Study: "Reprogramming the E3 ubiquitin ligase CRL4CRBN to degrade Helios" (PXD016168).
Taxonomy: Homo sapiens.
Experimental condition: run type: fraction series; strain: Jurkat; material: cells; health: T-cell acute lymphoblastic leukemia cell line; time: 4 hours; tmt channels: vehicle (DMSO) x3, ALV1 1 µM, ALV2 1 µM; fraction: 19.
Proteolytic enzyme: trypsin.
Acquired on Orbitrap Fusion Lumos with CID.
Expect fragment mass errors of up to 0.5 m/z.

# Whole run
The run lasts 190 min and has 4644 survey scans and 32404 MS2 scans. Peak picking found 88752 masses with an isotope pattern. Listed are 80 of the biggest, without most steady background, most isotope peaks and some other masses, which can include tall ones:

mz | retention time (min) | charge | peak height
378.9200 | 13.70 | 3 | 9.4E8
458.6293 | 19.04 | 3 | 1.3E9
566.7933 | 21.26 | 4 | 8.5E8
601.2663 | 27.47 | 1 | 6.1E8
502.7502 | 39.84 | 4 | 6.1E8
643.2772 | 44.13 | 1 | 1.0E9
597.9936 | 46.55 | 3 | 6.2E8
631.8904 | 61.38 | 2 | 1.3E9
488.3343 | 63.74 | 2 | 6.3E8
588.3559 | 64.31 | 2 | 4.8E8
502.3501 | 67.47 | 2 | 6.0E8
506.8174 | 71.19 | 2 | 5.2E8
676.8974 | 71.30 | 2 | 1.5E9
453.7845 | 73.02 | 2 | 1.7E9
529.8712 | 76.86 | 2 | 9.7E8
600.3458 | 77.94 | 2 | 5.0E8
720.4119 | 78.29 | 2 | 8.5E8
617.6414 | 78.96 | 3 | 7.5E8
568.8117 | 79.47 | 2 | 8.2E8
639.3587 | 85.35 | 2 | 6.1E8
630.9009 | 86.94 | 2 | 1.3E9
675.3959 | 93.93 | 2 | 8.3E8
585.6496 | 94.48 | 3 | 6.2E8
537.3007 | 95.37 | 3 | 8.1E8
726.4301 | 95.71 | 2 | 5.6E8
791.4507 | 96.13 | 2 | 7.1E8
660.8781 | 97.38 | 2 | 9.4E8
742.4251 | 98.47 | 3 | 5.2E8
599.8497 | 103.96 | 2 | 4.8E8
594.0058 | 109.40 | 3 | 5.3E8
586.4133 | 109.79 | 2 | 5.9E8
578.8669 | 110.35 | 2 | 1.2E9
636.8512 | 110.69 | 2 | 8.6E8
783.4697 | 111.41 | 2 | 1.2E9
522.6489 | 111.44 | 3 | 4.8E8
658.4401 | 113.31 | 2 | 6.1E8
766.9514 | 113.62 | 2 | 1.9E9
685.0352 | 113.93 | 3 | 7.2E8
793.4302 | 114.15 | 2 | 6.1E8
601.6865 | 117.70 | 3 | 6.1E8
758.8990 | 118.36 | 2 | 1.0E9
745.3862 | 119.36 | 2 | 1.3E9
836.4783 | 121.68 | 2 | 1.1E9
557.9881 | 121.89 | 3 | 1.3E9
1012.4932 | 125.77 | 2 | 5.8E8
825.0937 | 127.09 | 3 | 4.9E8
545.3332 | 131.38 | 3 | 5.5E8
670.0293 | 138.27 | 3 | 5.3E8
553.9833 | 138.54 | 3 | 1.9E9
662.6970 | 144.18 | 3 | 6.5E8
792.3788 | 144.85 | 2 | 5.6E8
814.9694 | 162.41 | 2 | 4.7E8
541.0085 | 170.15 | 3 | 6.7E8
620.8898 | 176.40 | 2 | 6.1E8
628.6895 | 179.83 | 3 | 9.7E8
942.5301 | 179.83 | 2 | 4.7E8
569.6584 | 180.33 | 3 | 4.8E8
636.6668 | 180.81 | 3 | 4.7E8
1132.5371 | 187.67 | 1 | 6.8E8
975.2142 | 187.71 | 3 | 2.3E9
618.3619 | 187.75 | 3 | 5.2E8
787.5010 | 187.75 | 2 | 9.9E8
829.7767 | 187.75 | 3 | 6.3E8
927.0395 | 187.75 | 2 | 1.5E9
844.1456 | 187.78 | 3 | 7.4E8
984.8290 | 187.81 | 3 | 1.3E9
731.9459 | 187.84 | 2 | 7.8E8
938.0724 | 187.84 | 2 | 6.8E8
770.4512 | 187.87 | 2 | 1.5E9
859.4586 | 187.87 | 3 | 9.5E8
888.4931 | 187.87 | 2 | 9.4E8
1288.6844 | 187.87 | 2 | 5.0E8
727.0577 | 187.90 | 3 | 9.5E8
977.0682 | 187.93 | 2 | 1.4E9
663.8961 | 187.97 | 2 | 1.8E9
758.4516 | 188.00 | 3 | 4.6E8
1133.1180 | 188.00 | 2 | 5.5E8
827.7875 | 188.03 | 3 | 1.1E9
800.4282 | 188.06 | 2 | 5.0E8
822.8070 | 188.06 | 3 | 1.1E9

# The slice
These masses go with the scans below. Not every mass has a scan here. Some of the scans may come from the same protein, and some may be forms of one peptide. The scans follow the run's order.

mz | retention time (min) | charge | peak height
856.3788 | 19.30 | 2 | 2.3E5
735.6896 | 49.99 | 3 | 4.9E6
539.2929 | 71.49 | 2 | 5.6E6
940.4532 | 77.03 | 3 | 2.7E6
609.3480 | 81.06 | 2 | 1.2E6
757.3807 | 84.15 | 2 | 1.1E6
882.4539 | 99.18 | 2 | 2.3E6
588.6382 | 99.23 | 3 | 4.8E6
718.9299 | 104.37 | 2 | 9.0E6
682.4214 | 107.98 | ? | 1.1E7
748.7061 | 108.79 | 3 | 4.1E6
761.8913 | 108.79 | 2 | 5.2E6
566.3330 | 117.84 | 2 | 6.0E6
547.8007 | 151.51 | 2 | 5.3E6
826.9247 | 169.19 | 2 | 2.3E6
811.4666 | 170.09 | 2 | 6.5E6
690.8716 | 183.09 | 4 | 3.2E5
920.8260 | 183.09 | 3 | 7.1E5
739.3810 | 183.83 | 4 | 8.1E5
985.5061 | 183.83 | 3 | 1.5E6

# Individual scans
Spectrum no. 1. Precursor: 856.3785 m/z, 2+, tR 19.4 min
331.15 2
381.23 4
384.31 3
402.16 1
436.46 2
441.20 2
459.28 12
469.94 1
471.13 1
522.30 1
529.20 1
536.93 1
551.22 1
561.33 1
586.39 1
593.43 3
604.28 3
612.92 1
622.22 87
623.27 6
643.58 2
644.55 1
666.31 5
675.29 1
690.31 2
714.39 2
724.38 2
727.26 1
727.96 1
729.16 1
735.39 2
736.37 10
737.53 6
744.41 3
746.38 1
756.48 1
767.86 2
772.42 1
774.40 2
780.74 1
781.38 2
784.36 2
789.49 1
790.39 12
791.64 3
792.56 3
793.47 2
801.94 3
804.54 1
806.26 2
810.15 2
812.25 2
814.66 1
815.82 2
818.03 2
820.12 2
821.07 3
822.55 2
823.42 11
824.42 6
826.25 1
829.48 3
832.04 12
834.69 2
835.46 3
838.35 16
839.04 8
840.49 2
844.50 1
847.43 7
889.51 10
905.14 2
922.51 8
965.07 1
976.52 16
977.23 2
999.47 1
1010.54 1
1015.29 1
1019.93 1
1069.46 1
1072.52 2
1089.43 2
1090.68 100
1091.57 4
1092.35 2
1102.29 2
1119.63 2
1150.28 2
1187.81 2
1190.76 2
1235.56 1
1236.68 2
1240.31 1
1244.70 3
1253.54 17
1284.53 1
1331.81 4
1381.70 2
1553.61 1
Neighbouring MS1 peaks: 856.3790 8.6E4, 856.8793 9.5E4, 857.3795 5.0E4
Interpretation: (+229.16)-TQPSM(+15.99)VSNPGSC(+57.02)SD [firm, 99%]
Marked peaks:
* 381.23 = y3
* 459.28 = b2
* 604.28 = y6-H2O
* 622.22 = y6
* 623.27 = y6 isotope
* 736.37 = y7
* 737.53 = y7 isotope
* 790.39 = b5
* 806.26 = y8-NH3
* 823.42 = y8
* 824.42 = y8 isotope
* 847.43 = precursor-H2O++
* 889.51 = b6
* 922.51 = y9
* 976.52 = b7
* 1090.68 = b8
* 1091.57 = b8 isotope
* 1236.68 = y12-NH3
* 1244.70 = b10
* 1253.54 = y12
* 1331.81 = b11

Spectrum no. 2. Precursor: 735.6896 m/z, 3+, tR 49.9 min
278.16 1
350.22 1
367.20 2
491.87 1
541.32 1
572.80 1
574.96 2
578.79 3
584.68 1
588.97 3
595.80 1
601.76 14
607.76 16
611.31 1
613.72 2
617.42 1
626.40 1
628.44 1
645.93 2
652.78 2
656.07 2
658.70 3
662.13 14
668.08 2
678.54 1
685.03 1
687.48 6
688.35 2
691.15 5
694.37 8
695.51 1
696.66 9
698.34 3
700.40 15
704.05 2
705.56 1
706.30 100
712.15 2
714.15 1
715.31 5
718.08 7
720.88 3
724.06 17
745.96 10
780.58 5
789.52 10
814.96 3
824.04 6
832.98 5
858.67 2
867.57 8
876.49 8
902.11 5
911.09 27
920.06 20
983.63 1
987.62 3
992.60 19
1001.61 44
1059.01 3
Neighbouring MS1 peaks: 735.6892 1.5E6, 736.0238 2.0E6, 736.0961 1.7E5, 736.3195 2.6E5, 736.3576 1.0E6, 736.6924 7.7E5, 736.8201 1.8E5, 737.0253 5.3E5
Interpretation: (+229.16)-IHTNWTGHGGTVSSSSYNA [firm, 99%]
Marked peaks:
* 588.97 = b8++
* 687.48 = b11-H2O++
* 696.66 = b11++
* 698.34 = y7-NH3
* 706.30 = b18+++
* 715.31 = y7
* 745.96 = b12++
* 780.58 = b13-H2O++
* 789.52 = b13++
* 824.04 = b14-H2O++
* 832.98 = b14++
* 867.57 = b15-H2O++
* 876.49 = b15++
* 911.09 = b16-H2O++
* 920.06 = b16++
* 992.60 = b17-H2O++
* 1001.61 = b17++

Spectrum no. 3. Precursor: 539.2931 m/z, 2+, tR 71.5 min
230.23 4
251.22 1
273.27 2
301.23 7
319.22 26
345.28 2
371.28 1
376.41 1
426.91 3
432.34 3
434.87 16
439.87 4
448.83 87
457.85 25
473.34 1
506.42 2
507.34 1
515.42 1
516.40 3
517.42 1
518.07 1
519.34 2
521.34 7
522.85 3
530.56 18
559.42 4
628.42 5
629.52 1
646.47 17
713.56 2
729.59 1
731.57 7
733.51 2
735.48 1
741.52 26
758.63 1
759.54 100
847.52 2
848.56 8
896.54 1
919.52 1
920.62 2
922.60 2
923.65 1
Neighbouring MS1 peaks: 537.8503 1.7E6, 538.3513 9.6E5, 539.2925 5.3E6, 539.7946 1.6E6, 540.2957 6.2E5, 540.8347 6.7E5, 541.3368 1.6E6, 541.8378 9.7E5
Interpretation: (+229.16)-DTLSIHY [firm, 98%]
Marked peaks:
* 301.23 = y2-H2O
* 319.22 = y2
* 345.28 = b1
* 432.34 = y3
* 448.83 = b6++
* 530.56 = precursor-H2O++
* 559.42 = b3
* 628.42 = b4-H2O
* 629.52 = b4-H2O isotope
* 646.47 = b4
* 731.57 = a5
* 741.52 = b5-H2O
* 759.54 = b5

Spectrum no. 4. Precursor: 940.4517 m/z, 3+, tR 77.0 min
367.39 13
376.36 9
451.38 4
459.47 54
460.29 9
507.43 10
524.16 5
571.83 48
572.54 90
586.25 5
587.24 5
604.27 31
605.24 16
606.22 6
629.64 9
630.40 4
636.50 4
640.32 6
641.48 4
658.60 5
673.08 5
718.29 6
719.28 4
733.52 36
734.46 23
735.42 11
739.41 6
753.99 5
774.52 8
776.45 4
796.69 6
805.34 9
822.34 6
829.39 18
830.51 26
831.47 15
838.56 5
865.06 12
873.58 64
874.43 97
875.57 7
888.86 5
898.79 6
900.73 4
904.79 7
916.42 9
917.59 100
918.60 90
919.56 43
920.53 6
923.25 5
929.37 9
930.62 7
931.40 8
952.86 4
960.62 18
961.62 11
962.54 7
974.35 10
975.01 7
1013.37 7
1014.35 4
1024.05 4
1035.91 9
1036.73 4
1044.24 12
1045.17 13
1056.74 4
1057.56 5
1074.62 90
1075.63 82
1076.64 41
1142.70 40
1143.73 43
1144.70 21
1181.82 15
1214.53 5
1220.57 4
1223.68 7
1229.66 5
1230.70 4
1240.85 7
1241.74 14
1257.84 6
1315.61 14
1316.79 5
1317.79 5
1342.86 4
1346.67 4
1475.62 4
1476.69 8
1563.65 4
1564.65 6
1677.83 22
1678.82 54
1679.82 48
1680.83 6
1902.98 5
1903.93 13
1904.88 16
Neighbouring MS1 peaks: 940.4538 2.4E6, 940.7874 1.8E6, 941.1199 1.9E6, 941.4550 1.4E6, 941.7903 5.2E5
Interpretation: (+229.16)-TQPSMVSNPGSC(+57.02)SDPQPSPEMK(+229.16) [firm, 99%]
Marked peaks:
* 367.39 = y4++
* 376.36 = y1
* 459.47 = b2 or y6++
* 507.43 = y2
* 571.83 = y8++
* 629.64 = y9++
* 636.50 = y3
* 658.60 = b11++
* 673.08 = y10++
* 733.52 = y4
* 774.52 = b5
* 796.69 = y12++
* 830.51 = b14-H2O++
* 873.58 = b6 or y14++
* 917.59 = y6
* 930.62 = y15++
* 960.62 = b7
* 961.62 = b7 isotope
* 974.35 = y16++
* 1044.24 = b18++
* 1057.56 = b8-NH3
* 1074.62 = b8
* 1142.70 = y8
* 1143.73 = a9
* 1257.84 = y9
* 1315.61 = b11
* 1316.79 = b11 isotope
* 1677.83 = b14
* 1902.98 = b16

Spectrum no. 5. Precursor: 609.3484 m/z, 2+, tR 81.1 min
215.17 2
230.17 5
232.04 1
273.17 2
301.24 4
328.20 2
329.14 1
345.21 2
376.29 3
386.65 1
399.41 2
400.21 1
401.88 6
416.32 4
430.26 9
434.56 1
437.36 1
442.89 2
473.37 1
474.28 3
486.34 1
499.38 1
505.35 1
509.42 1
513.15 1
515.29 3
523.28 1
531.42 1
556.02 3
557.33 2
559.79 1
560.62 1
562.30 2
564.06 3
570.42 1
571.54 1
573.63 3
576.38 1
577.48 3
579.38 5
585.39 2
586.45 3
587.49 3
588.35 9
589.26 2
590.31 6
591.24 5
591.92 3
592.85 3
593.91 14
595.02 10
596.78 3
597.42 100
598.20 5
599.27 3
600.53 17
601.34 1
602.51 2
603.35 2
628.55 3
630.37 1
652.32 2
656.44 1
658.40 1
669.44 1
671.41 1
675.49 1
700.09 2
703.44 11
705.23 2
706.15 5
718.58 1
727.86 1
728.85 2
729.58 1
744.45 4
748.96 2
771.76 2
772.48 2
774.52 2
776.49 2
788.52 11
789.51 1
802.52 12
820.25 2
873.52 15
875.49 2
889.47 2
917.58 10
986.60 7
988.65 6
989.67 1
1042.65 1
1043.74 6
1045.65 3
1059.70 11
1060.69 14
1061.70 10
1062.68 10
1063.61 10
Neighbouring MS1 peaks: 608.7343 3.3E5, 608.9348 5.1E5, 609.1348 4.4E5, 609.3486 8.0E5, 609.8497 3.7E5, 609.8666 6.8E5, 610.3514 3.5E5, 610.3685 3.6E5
Interpretation: (+229.16)-AEC(+57.02)LVALGR [firm, 99%]
Marked peaks:
* 215.17 = y2-NH3
* 301.24 = b1
* 328.20 = y3-NH3
* 416.32 = y4
* 430.26 = b2
* 562.30 = a3
* 590.31 = b3
* 600.53 = precursor-H2O++
* 628.55 = y6
* 703.44 = b4
* 774.52 = a5
* 788.52 = y7
* 789.51 = y7 isotope
* 802.52 = b5
* 873.52 = b6
* 917.58 = y8
* 986.60 = b7
* 1043.74 = b8

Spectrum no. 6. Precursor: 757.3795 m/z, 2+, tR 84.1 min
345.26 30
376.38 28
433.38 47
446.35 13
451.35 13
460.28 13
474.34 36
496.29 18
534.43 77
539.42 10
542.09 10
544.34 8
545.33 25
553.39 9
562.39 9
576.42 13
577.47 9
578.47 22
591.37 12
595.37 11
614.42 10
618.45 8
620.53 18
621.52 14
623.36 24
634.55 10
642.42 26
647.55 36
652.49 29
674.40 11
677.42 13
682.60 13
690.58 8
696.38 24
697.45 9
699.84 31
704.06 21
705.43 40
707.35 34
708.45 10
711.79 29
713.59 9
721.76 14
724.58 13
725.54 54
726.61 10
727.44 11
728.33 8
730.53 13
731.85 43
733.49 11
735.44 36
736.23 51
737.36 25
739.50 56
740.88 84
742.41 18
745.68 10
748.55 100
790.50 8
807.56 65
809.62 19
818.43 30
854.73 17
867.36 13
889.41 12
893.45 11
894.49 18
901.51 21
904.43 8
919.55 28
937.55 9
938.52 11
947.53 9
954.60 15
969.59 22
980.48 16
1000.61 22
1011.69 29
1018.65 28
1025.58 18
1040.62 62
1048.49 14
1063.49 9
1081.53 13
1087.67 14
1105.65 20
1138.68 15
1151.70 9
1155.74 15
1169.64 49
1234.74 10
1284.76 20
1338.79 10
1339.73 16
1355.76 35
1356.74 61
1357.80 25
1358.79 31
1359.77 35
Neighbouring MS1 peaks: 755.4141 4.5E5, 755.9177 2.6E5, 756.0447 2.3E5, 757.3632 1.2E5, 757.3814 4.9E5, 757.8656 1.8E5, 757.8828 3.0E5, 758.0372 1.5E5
Interpretation: (+229.16)-DEAC(+57.02)LTVSFSR [firm, 99%]
Marked peaks:
* 345.26 = b1
* 446.35 = a2
* 474.34 = b2
* 496.29 = y4
* 545.33 = b3
* 595.37 = y5
* 677.42 = a4
* 696.38 = y6
* 697.45 = y6 isotope
* 705.43 = b4
* 748.55 = precursor-H2O++
* 809.62 = y7
* 818.43 = b5
* 901.51 = b6-H2O
* 919.55 = b6
* 969.59 = y8
* 1000.61 = b7-H2O
* 1018.65 = b7
* 1040.62 = y9
* 1105.65 = b8
* 1169.64 = y10
* 1339.73 = b10

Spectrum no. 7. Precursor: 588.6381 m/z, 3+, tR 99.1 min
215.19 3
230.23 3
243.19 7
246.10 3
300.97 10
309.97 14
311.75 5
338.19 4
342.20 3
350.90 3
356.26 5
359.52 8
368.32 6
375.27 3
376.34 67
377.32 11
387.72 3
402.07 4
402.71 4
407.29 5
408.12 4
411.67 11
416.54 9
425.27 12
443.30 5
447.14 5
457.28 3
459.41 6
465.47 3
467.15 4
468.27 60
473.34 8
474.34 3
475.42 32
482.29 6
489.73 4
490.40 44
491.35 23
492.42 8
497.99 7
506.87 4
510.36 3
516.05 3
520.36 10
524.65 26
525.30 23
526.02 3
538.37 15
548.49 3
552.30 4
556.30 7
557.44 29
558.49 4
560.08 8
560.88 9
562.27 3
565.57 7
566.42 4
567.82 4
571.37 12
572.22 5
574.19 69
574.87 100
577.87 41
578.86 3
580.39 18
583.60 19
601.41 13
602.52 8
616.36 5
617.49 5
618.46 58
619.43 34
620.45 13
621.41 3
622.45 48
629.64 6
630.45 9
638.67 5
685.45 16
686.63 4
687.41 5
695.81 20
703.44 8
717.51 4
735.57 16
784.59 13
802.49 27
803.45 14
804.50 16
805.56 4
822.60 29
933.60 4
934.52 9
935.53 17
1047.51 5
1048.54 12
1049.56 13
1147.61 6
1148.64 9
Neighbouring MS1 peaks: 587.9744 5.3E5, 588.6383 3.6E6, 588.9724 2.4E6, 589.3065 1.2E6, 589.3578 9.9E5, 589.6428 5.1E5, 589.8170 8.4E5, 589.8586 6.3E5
Interpretation: (+229.16)-C(+57.02)PEWMNVQNK(+229.16) [firm, 99%]
Marked peaks:
* 309.97 = y3++
* 359.52 = y4++
* 376.34 = y1
* 377.32 = y1 isotope
* 416.54 = y5++
* 459.41 = a2
* 473.34 = y2-NH3 or y6-NH3++
* 490.40 = y2
* 524.65 = b6++
* 574.19 = b7++
* 574.87 = y7++
* 601.41 = y3-NH3
* 616.36 = b3
* 618.46 = y3
* 630.45 = y8-H2O++
* 717.51 = y4
* 802.49 = b4
* 803.45 = b4 isotope
* 933.60 = b5
* 1047.51 = b6
* 1148.64 = y7

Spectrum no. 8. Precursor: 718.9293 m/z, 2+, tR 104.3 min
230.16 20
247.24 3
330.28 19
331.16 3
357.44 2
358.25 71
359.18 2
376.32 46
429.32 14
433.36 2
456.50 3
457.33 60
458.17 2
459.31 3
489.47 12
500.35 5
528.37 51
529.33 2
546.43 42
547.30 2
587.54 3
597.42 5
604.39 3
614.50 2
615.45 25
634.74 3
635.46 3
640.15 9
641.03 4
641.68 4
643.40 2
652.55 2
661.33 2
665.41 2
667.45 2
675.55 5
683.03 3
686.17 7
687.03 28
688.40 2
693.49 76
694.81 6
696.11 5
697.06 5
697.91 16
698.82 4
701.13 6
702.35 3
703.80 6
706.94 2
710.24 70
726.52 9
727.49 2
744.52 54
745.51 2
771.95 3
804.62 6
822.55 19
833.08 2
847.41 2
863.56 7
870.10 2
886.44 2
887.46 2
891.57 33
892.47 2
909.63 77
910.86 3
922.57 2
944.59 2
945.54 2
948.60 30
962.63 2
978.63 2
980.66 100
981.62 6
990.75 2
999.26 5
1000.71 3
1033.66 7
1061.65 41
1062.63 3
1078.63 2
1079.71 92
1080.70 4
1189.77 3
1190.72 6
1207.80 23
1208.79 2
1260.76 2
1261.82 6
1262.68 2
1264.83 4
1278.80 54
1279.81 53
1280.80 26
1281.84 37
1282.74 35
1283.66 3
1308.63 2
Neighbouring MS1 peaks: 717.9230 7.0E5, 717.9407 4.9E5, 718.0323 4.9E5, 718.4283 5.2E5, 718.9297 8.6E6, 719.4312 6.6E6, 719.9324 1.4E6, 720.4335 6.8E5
Interpretation: (+229.16)-QVASEFGLK(+229.16) [firm, 99%]
Marked peaks:
* 330.28 = a1
* 358.25 = b1
* 359.18 = b1 isotope
* 376.32 = y1
* 429.32 = a2
* 457.33 = b2
* 458.17 = b2 isotope
* 489.47 = y2
* 500.35 = a3
* 528.37 = b3
* 546.43 = y3
* 547.30 = y3 isotope
* 597.42 = b4-H2O
* 615.45 = b4
* 693.49 = y4
* 710.24 = precursor-H2O++
* 726.52 = b5-H2O
* 744.52 = b5
* 745.51 = b5 isotope
* 804.62 = y5-H2O
* 822.55 = y5
* 863.56 = a6
* 891.57 = b6
* 909.63 = y6
* 948.60 = b7
* 962.63 = y7-H2O
* 980.66 = y7
* 981.62 = y7 isotope
* 1033.66 = a8
* 1061.65 = b8
* 1079.71 = y8
* 1080.70 = y8 isotope

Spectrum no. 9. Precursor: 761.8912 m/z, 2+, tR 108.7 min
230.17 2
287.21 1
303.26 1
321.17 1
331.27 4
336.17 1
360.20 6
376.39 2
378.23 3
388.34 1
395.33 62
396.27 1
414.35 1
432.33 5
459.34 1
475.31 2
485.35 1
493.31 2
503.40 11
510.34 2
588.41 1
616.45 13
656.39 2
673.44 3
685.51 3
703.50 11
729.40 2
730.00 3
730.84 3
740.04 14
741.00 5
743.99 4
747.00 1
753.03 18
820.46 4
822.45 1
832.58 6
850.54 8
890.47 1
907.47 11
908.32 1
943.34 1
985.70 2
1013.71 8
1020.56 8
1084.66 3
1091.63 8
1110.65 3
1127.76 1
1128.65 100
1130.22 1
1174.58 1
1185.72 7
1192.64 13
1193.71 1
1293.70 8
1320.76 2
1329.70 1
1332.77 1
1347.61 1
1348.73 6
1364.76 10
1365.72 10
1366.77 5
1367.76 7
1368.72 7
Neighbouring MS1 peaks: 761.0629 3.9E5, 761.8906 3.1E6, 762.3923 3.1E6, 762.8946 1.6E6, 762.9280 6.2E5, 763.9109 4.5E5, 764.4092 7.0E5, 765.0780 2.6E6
Interpretation: (+229.16)-TTALSFYDGYR [firm, 99%]
Marked peaks:
* 331.27 = b1
* 378.23 = y3-NH3
* 395.33 = y3
* 396.27 = y3 isotope
* 432.33 = b2
* 493.31 = y4-NH3
* 503.40 = b3
* 510.34 = y4
* 616.45 = b4
* 673.44 = y5
* 685.51 = b5-H2O
* 703.50 = b5
* 753.03 = precursor-H2O++
* 820.46 = y6
* 832.58 = b6-H2O
* 850.54 = b6
* 907.47 = y7
* 908.32 = y7 isotope
* 1013.71 = b7
* 1020.56 = y8
* 1091.63 = y9
* 1110.65 = b8-H2O
* 1128.65 = b8
* 1185.72 = b9
* 1192.64 = y10
* 1193.71 = y10 isotope
* 1320.76 = a10
* 1348.73 = b10

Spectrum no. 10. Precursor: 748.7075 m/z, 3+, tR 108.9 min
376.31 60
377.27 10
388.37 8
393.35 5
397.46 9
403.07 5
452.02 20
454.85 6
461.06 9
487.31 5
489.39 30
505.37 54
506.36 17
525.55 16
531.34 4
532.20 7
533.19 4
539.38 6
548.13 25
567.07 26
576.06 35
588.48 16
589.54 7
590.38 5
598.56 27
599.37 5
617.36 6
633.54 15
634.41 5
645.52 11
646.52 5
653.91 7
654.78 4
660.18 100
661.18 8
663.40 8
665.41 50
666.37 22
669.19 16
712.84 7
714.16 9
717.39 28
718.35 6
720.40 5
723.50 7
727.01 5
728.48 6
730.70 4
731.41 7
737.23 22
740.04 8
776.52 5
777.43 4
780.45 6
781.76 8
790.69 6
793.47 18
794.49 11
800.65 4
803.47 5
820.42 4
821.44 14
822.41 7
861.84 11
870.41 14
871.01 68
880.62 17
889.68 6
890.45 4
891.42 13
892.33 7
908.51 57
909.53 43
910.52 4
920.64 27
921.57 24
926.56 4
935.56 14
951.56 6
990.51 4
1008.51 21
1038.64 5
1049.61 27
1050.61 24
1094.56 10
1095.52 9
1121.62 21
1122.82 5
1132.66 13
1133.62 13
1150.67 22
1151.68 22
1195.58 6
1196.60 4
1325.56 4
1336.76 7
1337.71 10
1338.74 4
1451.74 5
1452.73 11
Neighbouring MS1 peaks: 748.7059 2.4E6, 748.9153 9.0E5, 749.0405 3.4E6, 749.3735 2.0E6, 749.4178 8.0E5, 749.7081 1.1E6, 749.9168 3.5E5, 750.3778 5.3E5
Interpretation: (+229.16)-QFQSTVETWDQC(+57.02)EK(+229.16) [firm, 99%]
Marked peaks:
* 376.31 = y1
* 377.27 = y1 isotope
* 397.46 = y4++
* 454.85 = y5++
* 505.37 = y2 or b2
* 525.55 = b7++
* 567.07 = b8-H2O++
* 576.06 = b8++
* 598.56 = y7++
* 633.54 = b3
* 634.41 = b3 isotope
* 660.18 = b9-H2O++
* 665.41 = y3
* 666.37 = y3 isotope
* 669.19 = b9++
* 717.39 = b10-H2O++
* 720.40 = b4
* 793.47 = y4
* 794.49 = y4 isotope
* 803.47 = b5-H2O
* 821.44 = b5
* 822.41 = b5 isotope
* 870.41 = b12++ or y12++
* 891.42 = y5-NH3
* 892.33 = y5-NH3 isotope
* 908.51 = y5
* 909.53 = y5 isotope
* 920.64 = b6
* 1049.61 = b7
* 1094.56 = y6
* 1132.66 = b8-H2O
* 1133.62 = b8-NH3
* 1150.67 = b8
* 1195.58 = y7
* 1196.60 = y7 isotope
* 1336.76 = b9
* 1451.74 = b10

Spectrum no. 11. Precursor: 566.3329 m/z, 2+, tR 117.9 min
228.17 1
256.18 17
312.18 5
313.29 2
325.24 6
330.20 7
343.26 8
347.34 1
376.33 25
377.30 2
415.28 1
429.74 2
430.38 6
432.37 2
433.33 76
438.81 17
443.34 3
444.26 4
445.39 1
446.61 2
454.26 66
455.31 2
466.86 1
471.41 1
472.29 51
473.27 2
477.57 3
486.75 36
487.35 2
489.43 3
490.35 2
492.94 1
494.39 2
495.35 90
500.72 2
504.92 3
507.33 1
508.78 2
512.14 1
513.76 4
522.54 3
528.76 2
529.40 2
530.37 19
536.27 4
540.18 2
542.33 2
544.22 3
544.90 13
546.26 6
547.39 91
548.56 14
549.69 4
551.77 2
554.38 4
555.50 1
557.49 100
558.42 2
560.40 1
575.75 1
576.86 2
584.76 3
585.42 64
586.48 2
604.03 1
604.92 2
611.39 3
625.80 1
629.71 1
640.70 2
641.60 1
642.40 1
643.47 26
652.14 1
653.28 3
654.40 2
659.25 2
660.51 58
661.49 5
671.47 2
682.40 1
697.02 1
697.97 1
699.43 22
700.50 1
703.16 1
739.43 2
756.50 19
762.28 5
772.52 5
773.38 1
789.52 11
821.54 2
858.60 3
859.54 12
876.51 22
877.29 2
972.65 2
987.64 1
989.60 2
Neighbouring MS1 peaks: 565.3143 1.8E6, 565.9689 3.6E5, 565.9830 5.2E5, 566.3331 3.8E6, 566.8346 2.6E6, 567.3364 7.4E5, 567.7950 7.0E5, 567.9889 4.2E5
Interpretation: (+42.01)-ASALSLGNK(+229.16) [speculative, 30%]
Marked peaks:
* 376.33 = y1
* 377.30 = y1 isotope
* 444.26 = a5
* 454.26 = b5-H2O
* 455.31 = b5-H2O isotope
* 472.29 = b5
* 473.27 = b5 isotope
* 490.35 = y2
* 529.40 = y3-H2O
* 530.37 = y3-NH3
* 547.39 = y3
* 548.56 = y3 isotope
* 557.49 = precursor-H2O++
* 585.42 = b6
* 586.48 = b6 isotope
* 643.47 = y4-NH3
* 660.51 = y4
* 661.49 = y4 isotope
* 756.50 = b8

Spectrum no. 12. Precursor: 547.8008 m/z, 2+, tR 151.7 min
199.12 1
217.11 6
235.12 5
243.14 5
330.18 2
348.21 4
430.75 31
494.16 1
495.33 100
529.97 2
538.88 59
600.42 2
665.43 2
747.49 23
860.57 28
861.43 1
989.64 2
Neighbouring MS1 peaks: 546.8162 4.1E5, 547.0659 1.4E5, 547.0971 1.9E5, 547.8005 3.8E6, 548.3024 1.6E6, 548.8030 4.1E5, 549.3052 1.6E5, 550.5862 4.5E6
Interpretation: (+229.16)-AELGFLES [firm, 99%]
Marked peaks:
* 217.11 = y2-H2O
* 235.12 = y2
* 330.18 = y3-H2O
* 348.21 = y3
* 495.33 = y4
* 538.88 = precursor-H2O++
* 600.42 = b4
* 665.43 = y6
* 747.49 = b5
* 860.57 = b6
* 861.43 = b6 isotope
* 989.64 = b7

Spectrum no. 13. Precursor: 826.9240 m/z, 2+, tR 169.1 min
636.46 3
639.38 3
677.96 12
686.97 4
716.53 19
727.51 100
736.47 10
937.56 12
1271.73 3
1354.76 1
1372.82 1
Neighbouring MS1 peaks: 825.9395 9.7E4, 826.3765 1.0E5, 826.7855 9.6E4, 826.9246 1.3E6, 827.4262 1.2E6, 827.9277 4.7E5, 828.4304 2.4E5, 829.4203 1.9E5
Interpretation: (+229.16)-C(+57.02)NLVPTDEITVY [good, 90%]
Marked peaks:
* 716.53 = b4
* 937.56 = y8
* 1271.73 = b9
* 1354.76 = b10-H2O
* 1372.82 = b10

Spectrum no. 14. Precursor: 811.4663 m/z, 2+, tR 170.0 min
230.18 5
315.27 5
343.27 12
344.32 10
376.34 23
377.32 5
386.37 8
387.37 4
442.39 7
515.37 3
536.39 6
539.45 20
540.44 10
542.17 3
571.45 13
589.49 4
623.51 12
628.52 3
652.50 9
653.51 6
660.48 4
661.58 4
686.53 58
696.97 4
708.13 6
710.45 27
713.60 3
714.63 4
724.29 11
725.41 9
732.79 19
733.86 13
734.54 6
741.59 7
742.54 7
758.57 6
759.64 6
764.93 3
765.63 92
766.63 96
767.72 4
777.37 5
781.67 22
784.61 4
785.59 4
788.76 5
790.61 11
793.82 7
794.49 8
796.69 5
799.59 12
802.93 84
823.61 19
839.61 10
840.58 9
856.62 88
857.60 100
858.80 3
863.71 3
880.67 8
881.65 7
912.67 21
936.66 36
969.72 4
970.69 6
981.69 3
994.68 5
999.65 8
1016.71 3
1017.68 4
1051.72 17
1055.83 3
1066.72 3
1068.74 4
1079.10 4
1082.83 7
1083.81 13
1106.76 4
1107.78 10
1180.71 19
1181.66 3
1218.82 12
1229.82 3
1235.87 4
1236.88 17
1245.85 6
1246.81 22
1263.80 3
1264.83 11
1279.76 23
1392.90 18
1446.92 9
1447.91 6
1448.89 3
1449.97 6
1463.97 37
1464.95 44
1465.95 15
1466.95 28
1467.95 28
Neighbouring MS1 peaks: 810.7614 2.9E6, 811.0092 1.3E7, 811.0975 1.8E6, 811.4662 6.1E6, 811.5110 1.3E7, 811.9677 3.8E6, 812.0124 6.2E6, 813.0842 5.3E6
Interpretation: (+229.16)-LVEDILSSC(+57.02)K(+229.16) [firm, 99%]
Marked peaks:
* 343.27 = b1
* 376.34 = y1
* 377.32 = y1 isotope
* 442.39 = b2
* 536.39 = y2
* 571.45 = b3
* 623.51 = y3
* 686.53 = b4
* 710.45 = y4
* 781.67 = b5-H2O
* 799.59 = b5
* 802.93 = precursor-H2O++
* 823.61 = y5
* 912.67 = b6
* 936.66 = y6
* 981.69 = b7-H2O
* 999.65 = b7
* 1051.72 = y7
* 1068.74 = b8-H2O
* 1180.71 = y8
* 1181.66 = y8 isotope
* 1246.81 = b9
* 1279.76 = y9

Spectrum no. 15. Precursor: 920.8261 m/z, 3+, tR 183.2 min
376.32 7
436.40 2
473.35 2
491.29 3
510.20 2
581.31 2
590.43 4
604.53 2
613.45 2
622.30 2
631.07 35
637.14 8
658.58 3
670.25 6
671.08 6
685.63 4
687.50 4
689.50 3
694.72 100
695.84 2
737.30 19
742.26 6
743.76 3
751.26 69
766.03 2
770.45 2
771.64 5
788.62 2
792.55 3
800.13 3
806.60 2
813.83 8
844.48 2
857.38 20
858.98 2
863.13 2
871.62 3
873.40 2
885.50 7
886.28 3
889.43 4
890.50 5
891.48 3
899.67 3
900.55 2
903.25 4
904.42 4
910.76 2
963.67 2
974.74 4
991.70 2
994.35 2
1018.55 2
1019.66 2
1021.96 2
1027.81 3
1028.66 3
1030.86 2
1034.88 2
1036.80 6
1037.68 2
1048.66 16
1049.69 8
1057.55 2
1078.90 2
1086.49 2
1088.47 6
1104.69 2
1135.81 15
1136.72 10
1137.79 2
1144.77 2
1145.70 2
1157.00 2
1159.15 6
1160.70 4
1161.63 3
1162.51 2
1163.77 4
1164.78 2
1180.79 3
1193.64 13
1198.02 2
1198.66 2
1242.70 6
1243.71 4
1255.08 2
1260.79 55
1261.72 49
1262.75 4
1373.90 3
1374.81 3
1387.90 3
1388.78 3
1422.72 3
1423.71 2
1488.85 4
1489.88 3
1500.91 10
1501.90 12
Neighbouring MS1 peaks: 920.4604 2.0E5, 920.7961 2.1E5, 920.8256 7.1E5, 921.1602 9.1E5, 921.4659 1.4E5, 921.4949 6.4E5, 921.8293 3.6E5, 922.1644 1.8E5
Interpretation: (+229.16)-TLWASTFVHDIPN(+0.98)GSSQVVDK(+229.16) [good, 95%]
Marked peaks:
* 376.32 = y1
* 590.43 = y3
* 631.07 = y10++
* 637.14 = b9++
* 689.50 = y4
* 694.72 = b10++
* 751.26 = b11++
* 813.83 = y13++
* 857.38 = b13++
* 863.13 = y14++
* 871.62 = b6-H2O
* 1048.66 = y8
* 1049.69 = y8 isotope
* 1135.81 = b8 or b19++
* 1159.15 = y19++
* 1163.77 = y9
* 1164.78 = y9 isotope
* 1260.79 = y10
* 1261.72 = y10 isotope
* 1373.90 = y11
* 1374.81 = y11 isotope
* 1387.90 = b10
* 1388.78 = b10 isotope
* 1488.85 = y12
* 1489.88 = y12 isotope
* 1500.91 = b11

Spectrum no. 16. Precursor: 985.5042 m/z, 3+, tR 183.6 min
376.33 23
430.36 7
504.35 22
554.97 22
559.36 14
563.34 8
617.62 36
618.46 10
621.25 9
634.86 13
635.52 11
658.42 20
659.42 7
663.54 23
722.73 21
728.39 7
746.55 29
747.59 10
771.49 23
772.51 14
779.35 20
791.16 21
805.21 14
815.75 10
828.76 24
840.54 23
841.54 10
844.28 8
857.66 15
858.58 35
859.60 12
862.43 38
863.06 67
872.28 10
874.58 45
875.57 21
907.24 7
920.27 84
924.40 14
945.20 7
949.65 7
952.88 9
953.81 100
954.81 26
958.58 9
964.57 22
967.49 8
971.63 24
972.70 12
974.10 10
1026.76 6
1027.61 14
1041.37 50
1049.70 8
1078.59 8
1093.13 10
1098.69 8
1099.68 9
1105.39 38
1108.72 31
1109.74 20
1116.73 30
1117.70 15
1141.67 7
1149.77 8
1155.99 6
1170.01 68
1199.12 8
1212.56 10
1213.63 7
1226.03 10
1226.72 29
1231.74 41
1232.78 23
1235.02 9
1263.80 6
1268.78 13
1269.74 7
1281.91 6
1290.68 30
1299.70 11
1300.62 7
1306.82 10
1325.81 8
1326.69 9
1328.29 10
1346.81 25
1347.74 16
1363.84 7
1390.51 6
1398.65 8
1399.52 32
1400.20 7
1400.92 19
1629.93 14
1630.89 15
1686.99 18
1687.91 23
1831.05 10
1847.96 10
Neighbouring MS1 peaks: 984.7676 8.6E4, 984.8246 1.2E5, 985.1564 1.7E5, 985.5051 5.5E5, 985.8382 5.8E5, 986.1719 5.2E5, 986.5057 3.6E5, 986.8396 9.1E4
Interpretation: (+229.16)-AEEVLSLHC(+57.02)GPWDDEIQELQK(+229.16) [firm, 99%]
Marked peaks:
* 376.33 = y1
* 430.36 = b2
* 504.35 = y2
* 554.97 = b8++
* 559.36 = b3
* 617.62 = y3
* 618.46 = y3 isotope
* 634.86 = b9++
* 658.42 = b4
* 659.42 = b4 isotope
* 663.54 = b10++
* 746.55 = y4
* 747.59 = y4 isotope
* 771.49 = b5
* 772.51 = b5 isotope
* 805.21 = b12++
* 815.75 = y11++
* 840.54 = b6-H2O
* 841.54 = b6-H2O isotope
* 844.28 = y12++
* 858.58 = b6
* 859.60 = b6 isotope
* 862.43 = b13++
* 874.58 = y5
* 875.57 = y5 isotope
* 920.27 = b14++
* 924.40 = y13++
* 971.63 = b7
* 972.70 = b7 isotope
* 1041.37 = b16++
* 1098.69 = y7-H2O
* 1099.68 = y7-NH3
* 1105.39 = b17++
* 1108.72 = b8
* 1109.74 = b8 isotope
* 1116.73 = y7
* 1117.70 = y7 isotope
* 1170.01 = b18++
* 1226.03 = b19++
* 1231.74 = y8
* 1232.78 = y8 isotope
* 1268.78 = b9
* 1269.74 = b9 isotope
* 1325.81 = b10
* 1346.81 = y9
* 1347.74 = y9 isotope
* 1629.93 = y11
* 1630.89 = y11 isotope
* 1686.99 = y12
* 1687.91 = y12 isotope

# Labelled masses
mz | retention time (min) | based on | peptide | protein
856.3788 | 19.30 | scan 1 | (+229.16)-TQPSM(+15.99)VSNPGSC(+57.02)SD | MKRN2
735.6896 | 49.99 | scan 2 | (+229.16)-IHTNWTGHGGTVSSSSYNA | PGD
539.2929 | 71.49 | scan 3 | (+229.16)-DTLSIHY | IARS1
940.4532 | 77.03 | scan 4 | (+229.16)-TQPSMVSNPGSC(+57.02)SDPQPSPEMK(+229.16) | MKRN2
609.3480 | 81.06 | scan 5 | (+229.16)-AEC(+57.02)LVALGR | SMYD4
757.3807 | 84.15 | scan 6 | (+229.16)-DEAC(+57.02)LTVSFSR | RABGGTA
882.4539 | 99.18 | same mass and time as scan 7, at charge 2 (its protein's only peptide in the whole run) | (+229.16)-C(+57.02)PEWMNVQNK(+229.16) | WRN (rests on one peptide)
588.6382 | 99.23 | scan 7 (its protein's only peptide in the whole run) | (+229.16)-C(+57.02)PEWMNVQNK(+229.16) | WRN (rests on one peptide)
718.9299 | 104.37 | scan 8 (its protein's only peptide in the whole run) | (+229.16)-QVASEFGLK(+229.16) | CTH (rests on one peptide)
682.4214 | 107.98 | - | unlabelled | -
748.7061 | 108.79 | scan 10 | (+229.16)-QFQSTVETWDQC(+57.02)EK(+229.16) | SYNE2
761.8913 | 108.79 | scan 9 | (+229.16)-TTALSFYDGYR | PGD
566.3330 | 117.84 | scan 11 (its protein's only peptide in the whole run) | (+42.01)-ASALSLGNK(+229.16) (only a guess) | TIMM50, if the peptide is right (rests on one peptide)
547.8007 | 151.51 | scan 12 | (+229.16)-AELGFLES | RABGGTA
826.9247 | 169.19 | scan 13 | (+229.16)-C(+57.02)NLVPTDEITVY | IARS1
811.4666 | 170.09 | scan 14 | (+229.16)-LVEDILSSC(+57.02)K(+229.16) | MELK
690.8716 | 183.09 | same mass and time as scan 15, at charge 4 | (+229.16)-TLWASTFVHDIPN(+0.98)GSSQVVDK(+229.16) | ZC3HAV1
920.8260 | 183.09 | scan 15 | (+229.16)-TLWASTFVHDIPN(+0.98)GSSQVVDK(+229.16) | ZC3HAV1
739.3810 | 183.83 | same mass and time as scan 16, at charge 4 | (+229.16)-AEEVLSLHC(+57.02)GPWDDEIQELQK(+229.16) | SMYD4
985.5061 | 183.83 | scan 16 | (+229.16)-AEEVLSLHC(+57.02)GPWDDEIQELQK(+229.16) | SMYD4

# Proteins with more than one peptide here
- Scans 1 and 4: 2 peptides of E3 ubiquitin-protein ligase makorin-2 (MKRN2, Q9H000). These scans cover residues 122-143 of its 416 residues.
- Scans 2 and 9: 2 peptides of 6-phosphogluconate dehydrogenase, decarboxylating (PGD, P52209). These scans cover residues 424-434 and 465-483 of its 483 residues.
- Scans 3 and 13: 2 peptides of Isoleucine--tRNA ligase, cytoplasmic (IARS1, P41252). These scans cover residues 797-803 and 1001-1012 of its 1262 residues.
- Scans 5 and 16: 2 peptides of Protein-lysine N-methyltransferase SMYD4 (SMYD4, Q8IYR2). These scans cover residues 150-158 and 767-787 of its 804 residues.
- Scans 6 and 12: 2 peptides of Geranylgeranyl transferase type-2 subunit alpha (RABGGTA, Q92696). These scans cover residues 91-98 and 253-263 of its 567 residues.